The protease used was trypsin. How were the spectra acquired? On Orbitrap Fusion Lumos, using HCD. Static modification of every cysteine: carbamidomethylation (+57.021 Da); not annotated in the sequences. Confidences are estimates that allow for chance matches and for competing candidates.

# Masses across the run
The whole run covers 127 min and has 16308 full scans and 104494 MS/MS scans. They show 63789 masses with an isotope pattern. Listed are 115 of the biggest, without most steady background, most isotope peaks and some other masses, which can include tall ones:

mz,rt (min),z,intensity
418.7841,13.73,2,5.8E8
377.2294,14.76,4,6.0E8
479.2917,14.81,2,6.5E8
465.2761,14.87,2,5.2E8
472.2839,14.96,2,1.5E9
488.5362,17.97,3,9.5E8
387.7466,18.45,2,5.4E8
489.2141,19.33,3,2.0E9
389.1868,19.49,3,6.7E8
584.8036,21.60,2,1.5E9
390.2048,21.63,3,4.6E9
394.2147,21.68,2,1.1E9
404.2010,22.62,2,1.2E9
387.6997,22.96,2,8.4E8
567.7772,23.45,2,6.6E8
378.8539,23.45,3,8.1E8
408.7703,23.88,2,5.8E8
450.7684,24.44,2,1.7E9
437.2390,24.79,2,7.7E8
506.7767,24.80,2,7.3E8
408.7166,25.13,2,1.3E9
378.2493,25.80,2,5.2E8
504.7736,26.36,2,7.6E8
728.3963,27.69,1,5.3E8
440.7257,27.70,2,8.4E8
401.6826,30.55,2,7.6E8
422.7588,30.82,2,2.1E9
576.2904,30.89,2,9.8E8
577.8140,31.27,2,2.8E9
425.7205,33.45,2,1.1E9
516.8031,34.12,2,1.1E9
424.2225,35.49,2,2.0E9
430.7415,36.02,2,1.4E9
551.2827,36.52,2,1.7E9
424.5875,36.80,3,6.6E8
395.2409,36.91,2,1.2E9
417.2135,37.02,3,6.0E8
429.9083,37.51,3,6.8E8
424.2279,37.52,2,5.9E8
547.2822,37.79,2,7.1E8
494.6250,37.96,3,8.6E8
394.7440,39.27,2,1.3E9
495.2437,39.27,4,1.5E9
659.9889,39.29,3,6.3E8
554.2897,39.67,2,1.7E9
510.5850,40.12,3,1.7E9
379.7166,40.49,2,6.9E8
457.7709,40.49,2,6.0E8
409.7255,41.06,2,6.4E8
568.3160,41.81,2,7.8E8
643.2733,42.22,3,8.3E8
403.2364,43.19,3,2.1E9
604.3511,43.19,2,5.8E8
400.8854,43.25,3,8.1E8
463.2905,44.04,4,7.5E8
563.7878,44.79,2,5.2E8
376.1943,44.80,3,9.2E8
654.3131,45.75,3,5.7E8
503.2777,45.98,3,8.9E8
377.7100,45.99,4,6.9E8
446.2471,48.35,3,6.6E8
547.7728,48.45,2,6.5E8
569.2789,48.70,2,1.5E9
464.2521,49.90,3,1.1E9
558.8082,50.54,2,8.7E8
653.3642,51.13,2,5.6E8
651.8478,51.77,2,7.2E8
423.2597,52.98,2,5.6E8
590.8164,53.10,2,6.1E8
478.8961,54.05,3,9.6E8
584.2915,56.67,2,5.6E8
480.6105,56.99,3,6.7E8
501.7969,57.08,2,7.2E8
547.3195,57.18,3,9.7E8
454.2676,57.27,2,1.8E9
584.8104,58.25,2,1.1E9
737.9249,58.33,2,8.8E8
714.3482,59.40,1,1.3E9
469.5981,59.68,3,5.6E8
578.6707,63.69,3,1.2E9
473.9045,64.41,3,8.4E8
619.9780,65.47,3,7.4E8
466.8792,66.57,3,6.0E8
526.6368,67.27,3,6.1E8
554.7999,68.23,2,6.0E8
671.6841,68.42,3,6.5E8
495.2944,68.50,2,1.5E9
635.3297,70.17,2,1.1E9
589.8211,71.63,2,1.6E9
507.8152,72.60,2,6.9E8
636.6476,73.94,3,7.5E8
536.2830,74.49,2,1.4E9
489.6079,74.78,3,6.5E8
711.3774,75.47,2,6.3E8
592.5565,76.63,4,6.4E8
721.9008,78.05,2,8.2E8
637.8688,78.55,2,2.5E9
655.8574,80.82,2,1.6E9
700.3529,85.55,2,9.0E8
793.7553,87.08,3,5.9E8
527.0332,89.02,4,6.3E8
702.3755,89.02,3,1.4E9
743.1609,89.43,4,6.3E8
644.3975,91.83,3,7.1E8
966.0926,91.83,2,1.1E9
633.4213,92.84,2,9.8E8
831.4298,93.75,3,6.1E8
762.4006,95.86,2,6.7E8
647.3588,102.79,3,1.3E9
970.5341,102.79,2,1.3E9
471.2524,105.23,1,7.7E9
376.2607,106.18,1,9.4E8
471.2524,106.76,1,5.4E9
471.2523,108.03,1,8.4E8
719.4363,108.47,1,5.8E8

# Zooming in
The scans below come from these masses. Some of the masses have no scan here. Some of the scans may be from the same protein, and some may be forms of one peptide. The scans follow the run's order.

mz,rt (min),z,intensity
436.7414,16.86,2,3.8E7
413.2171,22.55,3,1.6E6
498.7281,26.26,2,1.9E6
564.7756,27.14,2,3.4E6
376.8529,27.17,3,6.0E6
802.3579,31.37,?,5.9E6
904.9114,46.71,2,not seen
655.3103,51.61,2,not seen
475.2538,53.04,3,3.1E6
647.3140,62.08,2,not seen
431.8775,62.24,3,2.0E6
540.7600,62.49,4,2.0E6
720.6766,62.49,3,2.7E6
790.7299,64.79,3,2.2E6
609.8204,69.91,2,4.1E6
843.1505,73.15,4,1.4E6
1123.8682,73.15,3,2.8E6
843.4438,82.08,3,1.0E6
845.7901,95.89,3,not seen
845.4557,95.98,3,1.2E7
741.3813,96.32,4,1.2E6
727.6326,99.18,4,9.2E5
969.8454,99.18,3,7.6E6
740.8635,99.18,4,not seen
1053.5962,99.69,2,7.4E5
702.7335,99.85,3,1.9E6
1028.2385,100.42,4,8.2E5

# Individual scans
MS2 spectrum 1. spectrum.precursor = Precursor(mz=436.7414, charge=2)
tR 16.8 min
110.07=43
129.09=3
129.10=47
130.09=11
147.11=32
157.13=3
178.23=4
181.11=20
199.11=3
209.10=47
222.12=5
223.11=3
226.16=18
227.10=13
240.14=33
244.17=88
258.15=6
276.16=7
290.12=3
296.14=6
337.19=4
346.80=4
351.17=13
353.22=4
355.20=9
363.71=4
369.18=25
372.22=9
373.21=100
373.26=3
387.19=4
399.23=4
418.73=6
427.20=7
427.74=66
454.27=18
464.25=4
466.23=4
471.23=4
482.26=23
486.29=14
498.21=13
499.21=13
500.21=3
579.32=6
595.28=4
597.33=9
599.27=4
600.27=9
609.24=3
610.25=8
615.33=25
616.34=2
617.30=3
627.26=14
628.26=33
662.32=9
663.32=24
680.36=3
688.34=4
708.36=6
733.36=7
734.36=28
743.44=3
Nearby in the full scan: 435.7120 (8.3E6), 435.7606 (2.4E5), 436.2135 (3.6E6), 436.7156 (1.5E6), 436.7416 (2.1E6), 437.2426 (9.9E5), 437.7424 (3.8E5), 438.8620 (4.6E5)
Candidate: EKEIPEK
Reliability: 0.99
Peak annotations: y3 373.21, precursor-H2O++ 427.74, y1-H2O 129.10, b2-H2O 240.14, y1 147.11, y5 615.33, b3-H2O 369.18, b4-H2O 482.26, y4 486.29, internal PE 227.10, y1-NH3 130.09, y3-H2O 355.20, b5 597.33, y6++ 372.22, y2 276.16, b6-H2O 708.36, b2 258.15, b5-H2O 579.32, b3 387.19, y6-NH3++ 363.71, y6 743.44, internal PE-CO 199.11
Apparently also in the isolation window: HASMAEPK, charge 2, m/z 435.71; its peaks: b2 209.10, y2 244.17, b3 296.14, b5 498.21, b6 627.26, y6 662.32, y7 733.36

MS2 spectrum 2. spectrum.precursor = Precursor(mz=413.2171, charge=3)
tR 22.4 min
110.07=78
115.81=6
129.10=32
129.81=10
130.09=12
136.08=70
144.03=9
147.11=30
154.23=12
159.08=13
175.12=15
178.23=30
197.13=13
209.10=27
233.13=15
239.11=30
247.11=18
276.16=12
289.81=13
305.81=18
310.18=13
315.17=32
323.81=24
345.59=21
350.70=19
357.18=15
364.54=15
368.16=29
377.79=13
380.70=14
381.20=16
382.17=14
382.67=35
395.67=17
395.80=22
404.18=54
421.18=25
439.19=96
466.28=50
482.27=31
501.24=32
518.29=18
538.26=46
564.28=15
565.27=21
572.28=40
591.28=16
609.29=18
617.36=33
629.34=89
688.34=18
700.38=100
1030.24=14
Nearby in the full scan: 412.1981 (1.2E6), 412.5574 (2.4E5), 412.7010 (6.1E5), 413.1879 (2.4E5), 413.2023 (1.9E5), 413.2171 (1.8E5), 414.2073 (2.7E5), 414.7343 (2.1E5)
Candidate: HTEAVAYYRK
Reliability: 0.99
Peak annotations: y5 700.38, b4 439.19, y4 629.34, imm H 110.07, imm Y 136.08, y3 466.28, b5 538.26, y1-H2O 129.10, y4++ 315.17, b2 239.11, y1 147.11, b3 368.16, b4-H2O 421.18, y5++ 350.70, b6 609.29, b6-H2O 591.28, y1-NH3 130.09

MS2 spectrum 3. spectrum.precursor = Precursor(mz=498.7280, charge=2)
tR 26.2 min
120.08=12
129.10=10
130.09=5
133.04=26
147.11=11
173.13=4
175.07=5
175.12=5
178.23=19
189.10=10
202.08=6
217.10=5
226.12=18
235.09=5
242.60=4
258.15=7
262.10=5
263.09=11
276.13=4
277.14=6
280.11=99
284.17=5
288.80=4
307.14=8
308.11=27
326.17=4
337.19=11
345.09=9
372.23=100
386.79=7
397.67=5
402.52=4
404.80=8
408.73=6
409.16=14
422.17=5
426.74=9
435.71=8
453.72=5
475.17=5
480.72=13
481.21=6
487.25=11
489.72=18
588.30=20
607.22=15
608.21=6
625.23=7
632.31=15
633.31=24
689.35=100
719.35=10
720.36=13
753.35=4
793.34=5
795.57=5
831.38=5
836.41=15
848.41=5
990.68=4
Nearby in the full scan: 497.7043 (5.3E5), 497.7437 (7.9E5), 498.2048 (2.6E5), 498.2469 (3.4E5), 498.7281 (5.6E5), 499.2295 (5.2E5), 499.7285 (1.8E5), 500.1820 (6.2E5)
Candidate: CFTTDPQK
Reliability: 0.99
Peak annotations: y3 372.23, y6 689.35, a2 280.11, b2 308.11, a1 133.04, y5 588.30, internal PQ 226.12, precursor-H2O++ 489.72, y7 836.41, b5-H2O 607.22, b3 409.16, imm F 120.08, y1 147.11, y4 487.25, y1-H2O 129.10, b5 625.23, y2-NH3 258.15, y1-NH3 130.09

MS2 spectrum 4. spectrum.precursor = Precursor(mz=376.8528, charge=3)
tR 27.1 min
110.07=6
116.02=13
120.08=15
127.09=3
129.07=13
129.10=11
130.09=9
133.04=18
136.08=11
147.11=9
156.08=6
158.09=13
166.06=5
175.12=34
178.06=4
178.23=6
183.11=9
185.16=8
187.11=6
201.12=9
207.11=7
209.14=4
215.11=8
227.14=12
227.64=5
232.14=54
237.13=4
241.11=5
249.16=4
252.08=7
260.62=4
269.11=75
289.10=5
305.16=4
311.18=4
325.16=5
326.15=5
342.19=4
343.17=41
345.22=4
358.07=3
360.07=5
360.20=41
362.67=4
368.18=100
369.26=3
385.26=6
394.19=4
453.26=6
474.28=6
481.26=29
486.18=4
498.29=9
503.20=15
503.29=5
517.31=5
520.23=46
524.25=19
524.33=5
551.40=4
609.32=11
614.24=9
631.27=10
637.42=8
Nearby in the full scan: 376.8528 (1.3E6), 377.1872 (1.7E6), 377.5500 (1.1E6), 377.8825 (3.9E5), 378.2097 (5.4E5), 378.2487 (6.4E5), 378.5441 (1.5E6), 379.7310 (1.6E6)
Candidate: MHVLQCQGR
Reliability: 0.99
Peak annotations: b3 368.18, b2 269.11, y2 232.14, y4 520.23, y3 360.20, y3-NH3 343.17, y1 175.12, b4 481.26, imm C(cam) 133.04, y4-NH3 503.20, y1-NH3 158.09, b5 609.32, y5-NH3 631.27, y2-NH3 215.11, a4 453.26, imm H 110.07, internal QC 289.10, a2 241.11, internal HV-CO 209.14, y3-H2O 342.19, b5++ 305.16, internal HV 237.13, y4++ 260.62

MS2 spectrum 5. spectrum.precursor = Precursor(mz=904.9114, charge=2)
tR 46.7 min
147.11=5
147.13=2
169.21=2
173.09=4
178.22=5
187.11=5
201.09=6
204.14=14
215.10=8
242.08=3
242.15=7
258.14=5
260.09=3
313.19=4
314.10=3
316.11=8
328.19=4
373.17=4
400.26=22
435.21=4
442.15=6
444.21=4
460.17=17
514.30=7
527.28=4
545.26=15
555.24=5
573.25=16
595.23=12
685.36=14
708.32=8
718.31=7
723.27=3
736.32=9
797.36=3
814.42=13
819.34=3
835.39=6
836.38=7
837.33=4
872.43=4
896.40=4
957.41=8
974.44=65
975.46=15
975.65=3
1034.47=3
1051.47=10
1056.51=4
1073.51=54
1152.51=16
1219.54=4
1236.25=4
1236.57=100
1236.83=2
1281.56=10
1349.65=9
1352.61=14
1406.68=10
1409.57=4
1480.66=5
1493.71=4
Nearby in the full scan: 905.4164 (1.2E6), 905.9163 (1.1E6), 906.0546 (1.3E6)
Candidate: AEDSGIYVCEGNNPVGK
Reliability: 0.99
Peak annotations: y11 1236.57, y9 974.44, y10 1073.51, y4 400.26, b5 460.17, b6 573.25, a6 545.26, y2 204.14, y7 685.36, y8 814.42, y13 1406.68, b7 736.32, y12 1349.65, y9-NH3 957.41, a7 708.32, b3 316.11, y5 514.30, b7-H2O 718.31, b2 201.09, b5-H2O 442.15, b8 835.39, internal SGI 258.14, y2-NH3 187.11, y1 147.11, b6-H2O 555.24, a2 173.09, internal DSGI 373.17, b13 1409.57, y14 1493.71, y11-NH3 1219.54, precursor-NH3++ 896.40, internal DSG-H2O 242.08, internal DSG 260.09

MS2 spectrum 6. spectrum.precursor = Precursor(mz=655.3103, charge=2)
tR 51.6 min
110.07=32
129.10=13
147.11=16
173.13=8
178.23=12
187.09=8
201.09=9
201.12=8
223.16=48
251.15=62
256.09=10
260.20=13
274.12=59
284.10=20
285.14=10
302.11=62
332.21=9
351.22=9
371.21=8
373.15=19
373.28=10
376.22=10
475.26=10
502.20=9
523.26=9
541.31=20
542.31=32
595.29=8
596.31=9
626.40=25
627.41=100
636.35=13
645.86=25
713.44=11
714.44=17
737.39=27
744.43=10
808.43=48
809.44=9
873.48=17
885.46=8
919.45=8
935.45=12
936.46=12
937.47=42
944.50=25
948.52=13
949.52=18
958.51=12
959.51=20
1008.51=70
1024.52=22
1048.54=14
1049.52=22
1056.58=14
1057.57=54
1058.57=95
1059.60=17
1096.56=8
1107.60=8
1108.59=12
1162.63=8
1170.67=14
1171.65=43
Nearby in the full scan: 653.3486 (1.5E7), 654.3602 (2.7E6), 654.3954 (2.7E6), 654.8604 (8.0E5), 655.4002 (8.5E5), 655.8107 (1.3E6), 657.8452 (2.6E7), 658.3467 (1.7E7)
Candidate: DWAEATLM[+15.9949]TQK
Reliability: 0.99
Peak annotations: y9 1008.51, b2 302.11, a2 274.12, y7 808.43, y8 937.47, y6 737.39, b2-H2O 284.10, b3 373.15, y1 147.11, y5 636.35, y1-H2O 129.10, y3 376.22, y7-CH4SO 744.43, b4 502.20, y4 523.26, y8-H2O 919.45

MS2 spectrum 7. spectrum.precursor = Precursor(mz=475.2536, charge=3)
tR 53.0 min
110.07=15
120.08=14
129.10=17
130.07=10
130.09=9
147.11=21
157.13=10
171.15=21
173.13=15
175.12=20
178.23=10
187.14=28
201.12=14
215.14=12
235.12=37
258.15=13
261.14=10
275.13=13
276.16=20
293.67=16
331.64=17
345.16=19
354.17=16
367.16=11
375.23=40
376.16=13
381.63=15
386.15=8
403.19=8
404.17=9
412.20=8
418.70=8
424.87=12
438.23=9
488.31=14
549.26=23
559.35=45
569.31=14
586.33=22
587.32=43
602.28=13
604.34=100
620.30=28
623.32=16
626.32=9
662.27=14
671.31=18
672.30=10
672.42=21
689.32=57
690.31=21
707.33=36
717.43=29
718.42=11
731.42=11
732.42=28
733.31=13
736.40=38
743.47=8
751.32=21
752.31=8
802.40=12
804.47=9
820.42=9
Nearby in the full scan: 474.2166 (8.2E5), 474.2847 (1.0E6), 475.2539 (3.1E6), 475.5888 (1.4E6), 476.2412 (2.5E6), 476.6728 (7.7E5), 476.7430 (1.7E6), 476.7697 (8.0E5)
Candidate: HPWQASLQTSLR
Reliability: 0.99
Peak annotations: y5 604.34, b6-H2O 689.32, y5-NH3 587.32, y3 375.23, b2 235.12, b6 707.33, y6 717.43, b5 620.30, b4 549.26, y5-H2O 586.33, b6-NH3 690.31, y1 175.12, b6-H2O++ 345.16, b6++ 354.17, y5-H2O++ 293.67, imm H 110.07, internal SL-CO 173.13, internal SL 201.12, b4++ 275.13, b5-H2O 602.28, b7-H2O 802.40, b7 820.42, y7 804.47, b3-H2O 403.19

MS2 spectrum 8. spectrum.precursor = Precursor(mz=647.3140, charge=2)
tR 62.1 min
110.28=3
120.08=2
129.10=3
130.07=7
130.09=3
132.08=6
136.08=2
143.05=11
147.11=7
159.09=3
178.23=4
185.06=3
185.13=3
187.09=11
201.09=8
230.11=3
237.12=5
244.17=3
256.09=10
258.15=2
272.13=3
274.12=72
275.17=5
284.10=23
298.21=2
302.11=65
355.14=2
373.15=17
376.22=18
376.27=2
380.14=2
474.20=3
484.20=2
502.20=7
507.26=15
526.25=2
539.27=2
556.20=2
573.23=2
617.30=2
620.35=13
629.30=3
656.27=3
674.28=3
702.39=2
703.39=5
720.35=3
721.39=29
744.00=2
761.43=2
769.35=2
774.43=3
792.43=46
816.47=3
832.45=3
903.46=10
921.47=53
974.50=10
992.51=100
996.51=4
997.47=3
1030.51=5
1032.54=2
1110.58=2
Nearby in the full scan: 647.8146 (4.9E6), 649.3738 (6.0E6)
Relative to scan 6, the neutral mass is about 15.99 Da lighter. Recurring here: scan 6's b2, b3, b4, y1 and y3. Moved by the same mass: that scan's y4 to 507.26, y5 to 620.35, y6 to 721.39, y7 to 792.43, y8 to 921.47.
Candidate: DWAEATLMTQK
Reliability: 0.99
Peak annotations: y9 992.51, a2 274.12, b2 302.11, y8 921.47, y7 792.43, y6 721.39, b2-H2O 284.10, y3 376.22, b3 373.15, y4 507.26, y5 620.35, y8-H2O 903.46, y9-H2O 974.50, internal AE 201.09, b4 502.20, y1 147.11, y6-H2O 703.39, y2 275.17, y1-H2O 129.10, internal AEA 272.13, imm W 159.09, a4 474.20, y1-NH3 130.09, b6 674.28, y7-H2O 774.43, b6-H2O 656.27, internal TQ 230.11, b5 573.23, b3-H2O 355.14, y2-NH3 258.15, b7-H2O 769.35

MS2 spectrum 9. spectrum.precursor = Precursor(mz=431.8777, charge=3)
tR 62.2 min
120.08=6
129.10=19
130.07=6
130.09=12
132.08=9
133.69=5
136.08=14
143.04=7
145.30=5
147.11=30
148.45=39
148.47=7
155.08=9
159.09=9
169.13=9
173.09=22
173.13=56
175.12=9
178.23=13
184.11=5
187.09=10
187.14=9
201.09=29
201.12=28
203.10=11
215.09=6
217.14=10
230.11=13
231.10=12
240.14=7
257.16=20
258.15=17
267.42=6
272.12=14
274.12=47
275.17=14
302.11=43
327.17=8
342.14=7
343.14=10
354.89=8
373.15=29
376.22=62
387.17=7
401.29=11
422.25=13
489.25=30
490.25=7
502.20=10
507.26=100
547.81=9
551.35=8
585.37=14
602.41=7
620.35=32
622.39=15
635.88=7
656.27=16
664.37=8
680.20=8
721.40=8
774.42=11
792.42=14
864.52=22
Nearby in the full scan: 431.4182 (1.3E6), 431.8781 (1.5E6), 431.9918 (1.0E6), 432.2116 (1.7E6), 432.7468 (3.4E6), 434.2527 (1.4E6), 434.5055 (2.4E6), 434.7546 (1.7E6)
Same neutral mass as scan 8, in a different charge state and at about the same time. The peaks in common include that scan's b4, y1, y2, y3, y4, y5, y6 and y7.
Candidate: DWAEATLMTQK
Reliability: 0.99
Peak annotations: y4 507.26, y3 376.22, a2 274.12, b2 302.11, y5 620.35, y1 147.11, y4-H2O 489.25, internal AE 201.09, b3 373.15, internal AT 173.09, y2-H2O 257.16, y1-H2O 129.10, y2-NH3 258.15, b6-H2O 656.27, internal AEA 272.12, y7 792.42, y2 275.17, internal TQ 230.11, y1-NH3 130.09, y7-H2O 774.42, b4 502.20, imm W 159.09, internal AT-H2O 155.08, y6 721.40, internal WAE 387.17

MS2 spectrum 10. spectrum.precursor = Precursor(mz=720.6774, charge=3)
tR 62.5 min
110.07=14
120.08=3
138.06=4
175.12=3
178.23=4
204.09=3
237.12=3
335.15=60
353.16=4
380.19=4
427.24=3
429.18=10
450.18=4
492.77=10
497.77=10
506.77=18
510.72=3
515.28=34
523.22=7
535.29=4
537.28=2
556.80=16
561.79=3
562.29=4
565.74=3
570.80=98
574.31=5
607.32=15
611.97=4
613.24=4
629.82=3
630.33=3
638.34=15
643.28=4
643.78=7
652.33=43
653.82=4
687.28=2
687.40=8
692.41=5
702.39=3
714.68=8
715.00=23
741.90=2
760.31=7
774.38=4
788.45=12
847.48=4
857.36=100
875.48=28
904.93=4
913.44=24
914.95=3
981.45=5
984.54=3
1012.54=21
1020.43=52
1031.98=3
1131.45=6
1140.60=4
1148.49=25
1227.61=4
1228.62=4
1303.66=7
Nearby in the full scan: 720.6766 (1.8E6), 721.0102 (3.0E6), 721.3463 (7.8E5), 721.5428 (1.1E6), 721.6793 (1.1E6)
Candidate: RGNVFLTSHQYPFYDCR
Reliability: 0.99
Peak annotations: y6 857.36, b10++ 570.80, y2 335.15, y7 1020.43, b11++ 652.33, b8 875.48, y8 1148.49, b15++ 913.44, precursor-NH3+++ 715.00, b9 1012.54, b9++ 506.77, imm H 110.07, b7 788.45, y6++ 429.18, b9-H2O++ 497.77, precursor-H2O+++ 714.68, b6 687.40, b11 1303.66, internal PFYD 523.22, y5 760.31, y8-NH3 1131.45, b5 574.31, b10 1140.60, y3 450.18, y4 613.24, b10-NH3++ 562.29, b15-NH3++ 904.93, y9++ 643.28, internal SHQ 353.16, y8-H2O++ 565.74, imm F 120.08, b10-H2O++ 561.79, b4 427.24, a9 984.54, y1 175.12, y7++ 510.72

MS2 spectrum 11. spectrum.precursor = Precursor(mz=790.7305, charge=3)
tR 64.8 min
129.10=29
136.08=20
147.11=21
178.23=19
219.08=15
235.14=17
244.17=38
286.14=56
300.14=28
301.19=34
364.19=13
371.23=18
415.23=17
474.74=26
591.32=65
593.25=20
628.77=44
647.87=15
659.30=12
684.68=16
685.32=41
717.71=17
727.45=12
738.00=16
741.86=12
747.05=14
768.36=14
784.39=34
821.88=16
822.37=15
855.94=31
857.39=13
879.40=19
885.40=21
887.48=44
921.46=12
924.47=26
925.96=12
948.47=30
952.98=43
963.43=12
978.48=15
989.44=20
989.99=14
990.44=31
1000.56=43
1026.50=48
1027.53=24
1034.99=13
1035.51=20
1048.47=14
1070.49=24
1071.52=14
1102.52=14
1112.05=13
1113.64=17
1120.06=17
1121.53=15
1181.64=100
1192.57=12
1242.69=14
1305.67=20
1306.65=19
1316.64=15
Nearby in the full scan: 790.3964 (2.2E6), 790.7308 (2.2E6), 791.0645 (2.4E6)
Candidate: MSVFGHSMGGHGALICALKNPGK via the M+1 peak
Reliability: 0.99
Peak annotations: y20++ 1026.50, y8 887.48, b13++ 628.77, y19++ 952.98, y9 1000.56, b14++ 685.32, y3 301.19, precursor-H2O+++ 784.39, y17++ 855.94, y1-H2O 129.10, b3-H2O 300.14, y18++ 924.47, y1 147.11, b12++ 593.25, y21+++ 717.71, y4 415.23, y10 1113.64, b16++ 821.88, y20+++ 684.68, b2 219.08, b17++ 857.39, b22++ 1112.05, b20++ 1034.99, y7 727.45, b15++ 741.86, b6 659.30

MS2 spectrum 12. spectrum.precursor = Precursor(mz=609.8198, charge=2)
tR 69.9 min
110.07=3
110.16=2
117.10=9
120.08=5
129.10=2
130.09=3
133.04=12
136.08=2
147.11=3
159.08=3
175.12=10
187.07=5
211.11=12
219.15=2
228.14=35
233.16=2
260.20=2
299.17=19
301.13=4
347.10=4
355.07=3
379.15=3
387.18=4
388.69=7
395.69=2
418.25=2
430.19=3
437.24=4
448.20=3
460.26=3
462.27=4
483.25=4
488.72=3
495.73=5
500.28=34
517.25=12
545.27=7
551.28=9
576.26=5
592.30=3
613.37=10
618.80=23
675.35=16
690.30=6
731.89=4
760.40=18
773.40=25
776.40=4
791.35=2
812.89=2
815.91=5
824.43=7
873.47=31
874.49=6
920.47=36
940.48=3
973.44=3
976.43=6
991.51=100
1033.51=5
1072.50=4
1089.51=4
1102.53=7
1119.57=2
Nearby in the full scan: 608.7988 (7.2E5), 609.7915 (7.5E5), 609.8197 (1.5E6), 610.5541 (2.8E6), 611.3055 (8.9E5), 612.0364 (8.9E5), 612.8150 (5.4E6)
Candidate: VQAFCIPLDR
Reliability: 0.99
Peak annotations: y8 991.51, y7 920.47, b2 228.14, y4 500.28, y6 773.40, b3 299.17, b2-NH3 211.11, imm C(cam) 133.04, y5 613.37, y1 175.12, y9-H2O++ 551.28, y9-NH3 1102.53, imm F 120.08, y4-NH3 483.25, internal AFC 379.15, y9 1119.57
Apparently also in the isolation window: GECPWQAMLK, charge 2, m/z 610.29; its peaks: y1 147.11, b2 187.07, y2 260.20, b3 347.10, y4 462.27, y7 873.47, y8 1033.51

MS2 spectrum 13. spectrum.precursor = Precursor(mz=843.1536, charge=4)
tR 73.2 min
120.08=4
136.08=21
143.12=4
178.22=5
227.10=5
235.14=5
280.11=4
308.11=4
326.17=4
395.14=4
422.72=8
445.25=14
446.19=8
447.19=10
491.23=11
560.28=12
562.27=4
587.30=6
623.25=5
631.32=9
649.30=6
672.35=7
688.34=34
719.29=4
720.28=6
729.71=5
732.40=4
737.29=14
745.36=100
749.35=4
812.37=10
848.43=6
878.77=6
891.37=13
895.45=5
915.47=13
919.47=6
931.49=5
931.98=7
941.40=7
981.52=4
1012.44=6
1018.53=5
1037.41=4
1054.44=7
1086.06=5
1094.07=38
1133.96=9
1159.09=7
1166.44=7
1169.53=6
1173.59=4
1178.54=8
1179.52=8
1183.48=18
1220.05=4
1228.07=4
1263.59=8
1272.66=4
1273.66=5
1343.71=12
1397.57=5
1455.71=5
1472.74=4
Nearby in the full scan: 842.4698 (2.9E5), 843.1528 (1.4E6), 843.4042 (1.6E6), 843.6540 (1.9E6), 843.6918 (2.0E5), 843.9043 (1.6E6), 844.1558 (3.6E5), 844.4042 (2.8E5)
Candidate: CFSIDNPGYEPEVVAVHPGGETVAVGGADGNVR
Reliability: 0.99
Peak annotations: y8 745.36, y23++ 1094.07, y7 688.34, imm Y 136.08, b10 1183.48, b6 737.29, y4 445.25, b8 891.37, y10 915.47, y5 560.28, internal PGYE 447.19, y6 631.32, y9++ 422.72, b24++ 1263.59, b22++ 1178.54, b10-NH3 1166.44, b9 1054.44, y20++ isotope 931.98, b22-H2O++ 1169.53, y20++ 931.49, b5 623.25, y16 1455.71, internal EP 227.10, y23+++ 729.71, b9-NH3 1037.41, a2 280.11, internal PEV 326.17, imm F 120.08, b2 308.11, b23++ 1228.07, b6-H2O 719.29, b3 395.14

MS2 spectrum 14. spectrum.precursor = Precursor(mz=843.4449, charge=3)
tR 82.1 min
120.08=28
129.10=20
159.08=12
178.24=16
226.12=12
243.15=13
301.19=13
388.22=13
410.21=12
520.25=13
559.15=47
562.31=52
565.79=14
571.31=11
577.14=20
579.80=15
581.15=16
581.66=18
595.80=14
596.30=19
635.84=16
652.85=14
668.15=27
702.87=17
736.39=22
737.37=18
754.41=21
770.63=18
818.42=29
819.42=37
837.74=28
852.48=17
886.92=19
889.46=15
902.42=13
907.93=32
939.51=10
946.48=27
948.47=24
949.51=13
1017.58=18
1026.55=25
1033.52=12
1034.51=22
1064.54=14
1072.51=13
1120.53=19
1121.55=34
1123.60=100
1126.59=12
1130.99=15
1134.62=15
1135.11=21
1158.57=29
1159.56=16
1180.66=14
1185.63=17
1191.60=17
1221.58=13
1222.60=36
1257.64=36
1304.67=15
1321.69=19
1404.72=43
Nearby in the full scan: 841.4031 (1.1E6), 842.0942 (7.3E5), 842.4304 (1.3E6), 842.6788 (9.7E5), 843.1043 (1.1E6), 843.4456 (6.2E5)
Candidate: SATGNSILREEVFPSSFSAVSITK via the M+1 peak
Reliability: 0.90
Peak annotations: y11 1123.60, y11++ 562.31, b13 1404.72, b12 1257.64, b11 1158.57, imm F 120.08, b18-H2O++ 946.48, y10 1026.55, y1-H2O 129.10, b13++ 702.87, y8 852.48, y12++ 635.84, b11++ 579.80, b2 159.08, y9 939.51

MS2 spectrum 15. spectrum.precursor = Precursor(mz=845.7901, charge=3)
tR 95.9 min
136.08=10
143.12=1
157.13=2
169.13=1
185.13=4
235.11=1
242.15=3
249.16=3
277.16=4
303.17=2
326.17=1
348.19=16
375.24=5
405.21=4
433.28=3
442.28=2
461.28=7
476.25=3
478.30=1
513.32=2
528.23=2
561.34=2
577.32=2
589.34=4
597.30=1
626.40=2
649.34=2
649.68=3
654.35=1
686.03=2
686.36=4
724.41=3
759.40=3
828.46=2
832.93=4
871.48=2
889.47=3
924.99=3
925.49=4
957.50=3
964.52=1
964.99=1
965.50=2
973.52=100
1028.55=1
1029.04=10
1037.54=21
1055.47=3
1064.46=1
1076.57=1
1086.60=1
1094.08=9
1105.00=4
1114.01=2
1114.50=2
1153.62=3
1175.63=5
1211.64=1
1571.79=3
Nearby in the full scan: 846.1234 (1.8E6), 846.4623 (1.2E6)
Candidate: LAYLQPALFCGLGELRELDLSR via the M+1 peak
Reliability: 0.90
Peak annotations: y17++ 973.52, y18++ 1037.54, b3 348.19, imm Y 136.08, y18-NH3++ 1029.04, y19++ 1094.08, b4 461.28, y3 375.24, y20++ 1175.63, y14++ 832.93, b5 589.34, b2 185.13, internal YL 277.16, y16++ isotope 925.49, internal YLQ 405.21, y13++ 759.40, internal YL-CO 249.16, a4 433.28, b17-H2O++ 957.50, internal LQ 242.15, internal AYLQ 476.25, y16++ 924.99, y15++ 889.47, y17-NH3++ isotope 965.50, a2 157.13, a5 561.34, y18-H2O++ 1028.55, y17-H2O++ 964.52, y17-NH3++ 964.99, internal AY 235.11

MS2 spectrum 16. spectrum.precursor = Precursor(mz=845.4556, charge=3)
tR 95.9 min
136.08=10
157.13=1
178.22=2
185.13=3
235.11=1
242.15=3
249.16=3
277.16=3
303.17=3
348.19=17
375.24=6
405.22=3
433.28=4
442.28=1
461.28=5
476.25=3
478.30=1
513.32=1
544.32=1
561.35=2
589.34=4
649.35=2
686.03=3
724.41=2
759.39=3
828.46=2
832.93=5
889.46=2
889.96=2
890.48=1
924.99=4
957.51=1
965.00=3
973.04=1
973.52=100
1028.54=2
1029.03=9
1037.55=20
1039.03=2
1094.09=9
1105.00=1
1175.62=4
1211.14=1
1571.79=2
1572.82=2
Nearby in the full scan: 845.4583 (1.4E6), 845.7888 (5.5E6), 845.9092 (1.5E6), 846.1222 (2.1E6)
Candidate: LAYLQPALFCGLGELRELDLSR
Reliability: 0.90
Peak annotations: y17++ 973.52, y18++ 1037.55, b3 348.19, imm Y 136.08, y19++ 1094.09, y18-NH3++ 1029.03, y3 375.24, y14++ 832.93, b4 461.28, y16++ 924.99, y20++ 1175.62, b5 589.34, a4 433.28, b2 185.13, y17-NH3++ 965.00, internal YLQ 405.22, internal YL-CO 249.16, y13++ 759.39, internal AYLQ 476.25, internal YL 277.16, internal LQ 242.15, y15++ isotope 889.96, a5 561.35, y18-H2O++ 1028.54, y15++ 889.46, a2 157.13, y21++ 1211.14, b17-H2O++ 957.51, internal AY 235.11

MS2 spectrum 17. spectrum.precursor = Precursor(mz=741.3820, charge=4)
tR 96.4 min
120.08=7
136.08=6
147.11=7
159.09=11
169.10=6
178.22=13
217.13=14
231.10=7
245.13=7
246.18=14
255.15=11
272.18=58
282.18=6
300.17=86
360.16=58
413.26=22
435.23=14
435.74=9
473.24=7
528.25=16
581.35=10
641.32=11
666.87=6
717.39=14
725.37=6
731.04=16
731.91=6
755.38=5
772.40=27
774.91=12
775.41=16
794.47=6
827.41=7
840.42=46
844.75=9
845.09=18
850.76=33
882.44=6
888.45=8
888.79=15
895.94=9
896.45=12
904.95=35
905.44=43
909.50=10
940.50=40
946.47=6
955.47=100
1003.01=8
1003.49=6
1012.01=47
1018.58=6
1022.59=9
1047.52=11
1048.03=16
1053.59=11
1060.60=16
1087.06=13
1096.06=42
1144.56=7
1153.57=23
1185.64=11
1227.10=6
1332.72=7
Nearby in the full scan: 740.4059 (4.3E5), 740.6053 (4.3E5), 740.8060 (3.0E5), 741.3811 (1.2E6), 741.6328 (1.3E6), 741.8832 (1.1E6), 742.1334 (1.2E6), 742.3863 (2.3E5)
Candidate: WLIPFDPALTEMDTFYLDKYKEVK
Reliability: 0.99
Peak annotations: y15++ 955.47, b2 300.17, internal PFD 360.16, a2 272.18, y16++ 1012.01, y13++ 840.42, y14++ isotope 905.44, y18++ 1096.06, b8 940.50, y14++ 904.95, y21+++ 850.76, b6 772.40, y19++ 1153.57, b3 413.26, internal PFDPA 528.25, y18+++ 731.04, y12++ isotope 775.41, y22+++ isotope 888.79, internal PF-CO 217.13, y11++ 717.39, y2 246.18, y18-H2O++ 1087.06, y12++ 774.91, y14-H2O++ isotope 896.45, b9 1053.59, imm W 159.09, y7 909.50, y8 1022.59, y14-H2O++ 895.94, y16-H2O++ 1003.01, y22+++ 888.45, internal PF 245.13, y1 147.11, y19-H2O++ 1144.56, y10 1332.72, internal TE 231.10, imm F 120.08, internal IPFD 473.24, y6 794.47, y16-NH3++ 1003.49, imm Y 136.08, internal PAL 282.18, y10++ 666.87, y15-H2O++ 946.47, y20++ 1227.10, internal PA 169.10

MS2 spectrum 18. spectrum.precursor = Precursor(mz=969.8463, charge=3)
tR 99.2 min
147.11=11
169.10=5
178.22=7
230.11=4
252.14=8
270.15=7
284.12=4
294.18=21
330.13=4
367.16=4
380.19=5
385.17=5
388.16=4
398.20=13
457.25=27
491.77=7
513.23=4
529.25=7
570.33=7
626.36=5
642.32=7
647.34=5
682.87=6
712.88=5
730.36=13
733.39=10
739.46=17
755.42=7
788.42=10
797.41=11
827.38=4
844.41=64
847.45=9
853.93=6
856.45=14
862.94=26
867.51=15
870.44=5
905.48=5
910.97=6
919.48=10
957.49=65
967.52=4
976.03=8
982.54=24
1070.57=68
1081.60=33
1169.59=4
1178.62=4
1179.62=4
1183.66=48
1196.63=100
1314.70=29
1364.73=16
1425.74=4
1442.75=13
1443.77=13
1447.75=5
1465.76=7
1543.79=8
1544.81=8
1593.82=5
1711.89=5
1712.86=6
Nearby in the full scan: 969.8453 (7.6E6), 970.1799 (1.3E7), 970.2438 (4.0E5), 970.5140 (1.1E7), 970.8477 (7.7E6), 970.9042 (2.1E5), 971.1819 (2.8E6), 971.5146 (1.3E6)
Candidate: GLIRDALQDVDPATQMLLLNCLYFK
Reliability: 0.99
Peak annotations: b11 1196.63, y8 1070.57, y7 957.49, y6 844.41, y9 1183.66, b10 1081.60, y10 1314.70, y3 457.25, b16++ 862.94, b9 982.54, y2 294.18, b7 739.46, b13 1364.73, b8 867.51, y14++ 856.45, y11 isotope 1443.77, internal PATQ 398.20, y11 1442.75, y5 730.36, b15++ 797.41, y1 147.11, b17++ 919.48, b15-H2O++ 788.42, b14++ 733.39, y14-H2O++ 847.45, internal PAT-H2O 252.14, b18++ 976.03, y12 1543.79, internal PAT 270.15, y4 570.33, b14 1465.76, internal PATQM 529.25, b9++ 491.77, b16-H2O++ 853.93, b13++ 682.87, b17-NH3++ 910.97, internal PA 169.10, b14-H2O 1447.75, b6 626.36, internal DPAT 385.17, b12++ 647.34, y14 1711.89, b15 1593.82, y24++ 1425.74, b11-NH3 1179.62, b18-NH3++ 967.52, internal DVD 330.13, b21++ 1169.59, internal TQ 230.11, internal LNC 388.16, b11-H2O 1178.62, internal DPA 284.12, y6-NH3 827.38

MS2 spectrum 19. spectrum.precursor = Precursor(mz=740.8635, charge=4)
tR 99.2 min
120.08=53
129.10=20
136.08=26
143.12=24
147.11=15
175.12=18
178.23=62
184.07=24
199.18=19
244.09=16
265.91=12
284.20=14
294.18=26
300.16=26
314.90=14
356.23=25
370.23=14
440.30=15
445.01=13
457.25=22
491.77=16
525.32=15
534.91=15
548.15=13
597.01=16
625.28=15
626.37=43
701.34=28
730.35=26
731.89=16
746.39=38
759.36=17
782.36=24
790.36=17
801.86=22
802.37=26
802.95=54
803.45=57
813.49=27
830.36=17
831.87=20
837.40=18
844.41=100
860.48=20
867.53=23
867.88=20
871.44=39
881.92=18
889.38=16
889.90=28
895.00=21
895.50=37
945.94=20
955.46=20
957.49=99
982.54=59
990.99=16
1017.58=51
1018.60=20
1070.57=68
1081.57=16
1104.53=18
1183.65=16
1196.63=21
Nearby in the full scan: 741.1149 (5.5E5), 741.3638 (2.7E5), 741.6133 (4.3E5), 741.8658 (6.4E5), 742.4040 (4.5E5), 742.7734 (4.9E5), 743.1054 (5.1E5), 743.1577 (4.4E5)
Against scan 18, this peptide measures about 52.91 Da heavier. Recurring here: scan 18's y1, y2, y3, y5, y6, y7, y8 and y9. Moved by the same mass, divided by the ion's charge: that scan's b16++ to 889.38, b17++ to 945.94.
Candidate: GLIRDALQDVDPATQMLLLNCLYFK, carrying an iron(III) ion in place of three protons (+52.911 Da) at an undetermined site
Reliability: 0.90
Peak annotations: y6 844.41, y7 957.49, y8 1070.57, b9 982.54, imm F 120.08, b6 626.37, imm Y 136.08, y5 730.35, internal DAL 300.16, y2 294.18, a2 143.12, y3 457.25, b17++ 945.94, y1-H2O 129.10, b16++ 889.38, b9++ 491.77, y9 1183.65, b4 440.30, b11++ 625.28, y1 147.11, b3 284.20, b7++ 370.23

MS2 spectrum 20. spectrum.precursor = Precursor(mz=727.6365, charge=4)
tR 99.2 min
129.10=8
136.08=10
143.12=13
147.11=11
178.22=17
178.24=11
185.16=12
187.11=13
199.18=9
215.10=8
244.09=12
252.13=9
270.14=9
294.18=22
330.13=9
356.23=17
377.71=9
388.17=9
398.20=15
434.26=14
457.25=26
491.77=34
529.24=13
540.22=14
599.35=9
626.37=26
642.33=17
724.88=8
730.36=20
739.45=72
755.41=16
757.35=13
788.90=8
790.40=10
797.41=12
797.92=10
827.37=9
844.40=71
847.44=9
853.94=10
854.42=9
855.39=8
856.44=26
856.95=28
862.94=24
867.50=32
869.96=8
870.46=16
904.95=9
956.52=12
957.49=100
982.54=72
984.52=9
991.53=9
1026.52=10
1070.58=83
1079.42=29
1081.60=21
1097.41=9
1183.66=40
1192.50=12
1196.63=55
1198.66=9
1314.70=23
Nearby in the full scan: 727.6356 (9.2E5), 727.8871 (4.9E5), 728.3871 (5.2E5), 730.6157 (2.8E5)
The same neutral mass as scan 18, at another charge and at about the same time. Shared peaks include scan 18's y3, y5, y6, y7, y8, y9, y10 and y14++.
Candidate: GLIRDALQDVDPATQMLLLNCLYFK
Reliability: 0.99
Peak annotations: y7 957.49, y8 1070.58, b7 739.45, b9 982.54, y6 844.40, b11 1196.63, y9 1183.66, b9++ 491.77, b8 867.50, y3 457.25, b6 626.37, y14++ 856.44, b16++ 862.94, y10 1314.70, y2 294.18, b10 1081.60, y5 730.36, internal PATQML 642.33, internal PATQ 398.20, b8++ 434.26, internal PATQM 529.24, internal DV-CO 187.11, a2 143.12, internal QD 244.09, b15++ 797.41, y1 147.11, imm Y 136.08, b16-H2O++ 853.94, internal DVD 330.13, internal LNC 388.17, y15-H2O++ 904.95, y14-H2O++ 847.44, internal PAT 270.14, internal PAT-H2O 252.13, y6-NH3 827.37, b16-NH3++ 854.42, b15-NH3++ 788.90, internal DV 215.10, y1-H2O 129.10, b14-NH3++ 724.88

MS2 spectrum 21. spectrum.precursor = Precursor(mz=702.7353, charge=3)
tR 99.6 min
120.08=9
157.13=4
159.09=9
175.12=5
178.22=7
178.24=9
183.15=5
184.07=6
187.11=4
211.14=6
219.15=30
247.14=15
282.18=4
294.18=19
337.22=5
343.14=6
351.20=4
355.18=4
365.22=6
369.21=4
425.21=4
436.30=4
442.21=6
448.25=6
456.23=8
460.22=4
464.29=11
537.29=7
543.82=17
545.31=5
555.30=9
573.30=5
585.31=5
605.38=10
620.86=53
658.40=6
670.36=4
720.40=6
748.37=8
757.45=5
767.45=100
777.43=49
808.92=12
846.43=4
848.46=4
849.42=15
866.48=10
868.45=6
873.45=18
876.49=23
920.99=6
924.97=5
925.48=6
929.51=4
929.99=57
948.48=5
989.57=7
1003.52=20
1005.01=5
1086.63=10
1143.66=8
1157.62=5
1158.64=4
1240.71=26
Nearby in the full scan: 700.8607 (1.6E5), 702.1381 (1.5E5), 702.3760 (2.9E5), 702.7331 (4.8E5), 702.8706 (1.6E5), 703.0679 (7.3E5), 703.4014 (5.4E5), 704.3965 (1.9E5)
Candidate: VSWSLPPVPGPLVGDGFLLR
Reliability: 0.99
Peak annotations: y15++ 767.45, y12++ 620.86, y7 777.43, y12 1240.71, y8 876.49, internal PPV 294.18, y10++ 543.82, internal PGPLV 464.29, b8 866.48, y10 1086.63, y5 605.38, imm W 159.09, imm F 120.08, b5-H2O 555.30, y11 1143.66, y9 989.57, y6 720.40, internal PPVPG 448.25, b4-H2O 442.21, internal PGPL 365.22, internal LP 211.14, a5 545.31, internal LP-CO 183.15, y1 175.12, b5 573.30, internal PVPG 351.20, b8-H2O 848.46, b2 187.11, b3-H2O 355.18, b6 670.36, b4 460.22

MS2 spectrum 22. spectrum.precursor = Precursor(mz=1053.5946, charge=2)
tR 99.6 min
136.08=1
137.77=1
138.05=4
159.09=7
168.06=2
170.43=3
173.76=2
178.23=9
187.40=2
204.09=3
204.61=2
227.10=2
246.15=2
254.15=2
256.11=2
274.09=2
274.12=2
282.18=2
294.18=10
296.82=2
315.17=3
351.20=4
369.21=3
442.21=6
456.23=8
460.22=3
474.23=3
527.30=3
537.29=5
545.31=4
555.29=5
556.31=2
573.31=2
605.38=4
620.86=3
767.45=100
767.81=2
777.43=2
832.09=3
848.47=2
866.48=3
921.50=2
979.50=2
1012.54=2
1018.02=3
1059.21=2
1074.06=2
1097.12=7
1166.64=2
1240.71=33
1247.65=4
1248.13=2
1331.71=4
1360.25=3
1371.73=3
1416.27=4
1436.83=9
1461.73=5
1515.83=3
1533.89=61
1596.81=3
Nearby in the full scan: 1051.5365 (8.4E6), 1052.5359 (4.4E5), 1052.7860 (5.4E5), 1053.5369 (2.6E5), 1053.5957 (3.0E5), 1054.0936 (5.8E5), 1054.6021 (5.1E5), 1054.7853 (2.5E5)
The same neutral mass as scan 21, in a different charge state and at about the same time. Recurring here: that scan's b4, b5, b8, y5, y7, y12, y12++ and y15++.
Candidate: VSWSLPPVPGPLVGDGFLLR
Reliability: 0.90
Peak annotations: y15++ 767.45, y15 1533.89, y12 1240.71, internal PPV 294.18, y14 1436.83, imm W 159.09, b4-H2O 442.21, b5-H2O 555.29, a5 545.31, y5 605.38, internal PVPG 351.20, internal SWSL 474.23, b8 866.48, b4 460.22, y12++ 620.86, b5 573.31, y7 777.43, internal SW 274.12, b8-H2O 848.47, internal SW-H2O 256.11

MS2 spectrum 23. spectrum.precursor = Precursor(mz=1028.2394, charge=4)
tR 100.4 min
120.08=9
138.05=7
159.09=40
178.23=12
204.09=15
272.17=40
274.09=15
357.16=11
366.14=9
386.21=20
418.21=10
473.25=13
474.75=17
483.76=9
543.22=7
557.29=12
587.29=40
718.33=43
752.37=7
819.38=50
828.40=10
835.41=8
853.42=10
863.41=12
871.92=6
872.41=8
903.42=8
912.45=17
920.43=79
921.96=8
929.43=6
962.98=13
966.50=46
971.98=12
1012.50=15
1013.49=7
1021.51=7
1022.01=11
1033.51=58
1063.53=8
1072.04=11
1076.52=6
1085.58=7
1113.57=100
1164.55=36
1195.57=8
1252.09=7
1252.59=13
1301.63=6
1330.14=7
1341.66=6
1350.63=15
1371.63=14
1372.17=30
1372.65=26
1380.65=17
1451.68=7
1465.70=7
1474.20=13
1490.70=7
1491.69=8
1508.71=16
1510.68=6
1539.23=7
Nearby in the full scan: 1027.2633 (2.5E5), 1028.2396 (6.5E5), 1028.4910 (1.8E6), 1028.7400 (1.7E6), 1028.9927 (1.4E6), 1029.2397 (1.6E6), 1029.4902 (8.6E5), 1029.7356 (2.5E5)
Candidate: RHEDTLTLFPMQGESVTVTMDNVGTWMLTTMNSNPR
Reliability: 0.99
Peak annotations: b9 1113.57, y8 920.43, y9 1033.51, y7 819.38, b8 966.50, y6 718.33, y5 587.29, imm W 159.09, y2 272.17, y10 1164.55, b25-NH3++ 1372.17, y3 386.21, b25++ 1380.65, b8-H2O++ 474.75, b16-H2O++ 912.45, y13 1508.71, y11 1350.63, b18-H2O++ 1012.50, b25-H2O++ 1371.63, b22++ isotope 1252.59, b17-H2O++ 962.98, y4 473.25, b9++ 557.29, b15-NH3++ 863.41, b17++ 971.98, internal PMQ 357.16, b19++ 1072.04, b18++ isotope 1022.01, b7 853.42, b14++ 828.40, b7-H2O++ 418.21, imm F 120.08, b8++ 483.76, b15++ isotope 872.41, b7-H2O 835.41, y13-NH3 1491.69, b19-NH3++ 1063.53, b22++ 1252.09, y12 1451.68, internal PMQGE 543.22, b27++ 1539.23, y13-H2O 1490.70, b6 752.37, b24++ 1330.14, b18++ 1021.51, a9 1085.58, b11 1341.66, b23++ 1301.63, b15++ 871.92

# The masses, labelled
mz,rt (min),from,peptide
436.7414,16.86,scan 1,EKEIPEK
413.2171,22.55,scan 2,HTEAVAYYRK
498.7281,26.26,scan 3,CFTTDPQK
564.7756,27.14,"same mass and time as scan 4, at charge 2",MHVLQCQGR
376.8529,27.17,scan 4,MHVLQCQGR
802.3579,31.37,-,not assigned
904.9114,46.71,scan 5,AEDSGIYVCEGNNPVGK
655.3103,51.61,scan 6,DWAEATLM[+15.9949]TQK
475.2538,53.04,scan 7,HPWQASLQTSLR
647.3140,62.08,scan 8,DWAEATLMTQK
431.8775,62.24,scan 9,DWAEATLMTQK
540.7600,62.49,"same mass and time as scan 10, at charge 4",RGNVFLTSHQYPFYDCR
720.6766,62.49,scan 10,RGNVFLTSHQYPFYDCR
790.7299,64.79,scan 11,MSVFGHSMGGHGALICALKNPGK via the M+1 peak
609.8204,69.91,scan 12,VQAFCIPLDR
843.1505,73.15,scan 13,CFSIDNPGYEPEVVAVHPGGETVAVGGADGNVR
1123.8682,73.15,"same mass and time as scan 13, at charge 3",CFSIDNPGYEPEVVAVHPGGETVAVGGADGNVR
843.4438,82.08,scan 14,SATGNSILREEVFPSSFSAVSITK via the M+1 peak
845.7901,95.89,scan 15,LAYLQPALFCGLGELRELDLSR via the M+1 peak
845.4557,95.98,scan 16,LAYLQPALFCGLGELRELDLSR
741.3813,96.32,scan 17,WLIPFDPALTEMDTFYLDKYKEVK
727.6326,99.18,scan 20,GLIRDALQDVDPATQMLLLNCLYFK
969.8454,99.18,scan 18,GLIRDALQDVDPATQMLLLNCLYFK
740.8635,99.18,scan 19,GLIRDALQDVDPATQMLLLNCLYFK + an iron(III) ion in place of three protons (+52.911 Da) (site open)
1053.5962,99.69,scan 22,VSWSLPPVPGPLVGDGFLLR
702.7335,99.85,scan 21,VSWSLPPVPGPLVGDGFLLR
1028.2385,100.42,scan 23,RHEDTLTLFPMQGESVTVTMDNVGTWMLTTMNSNPR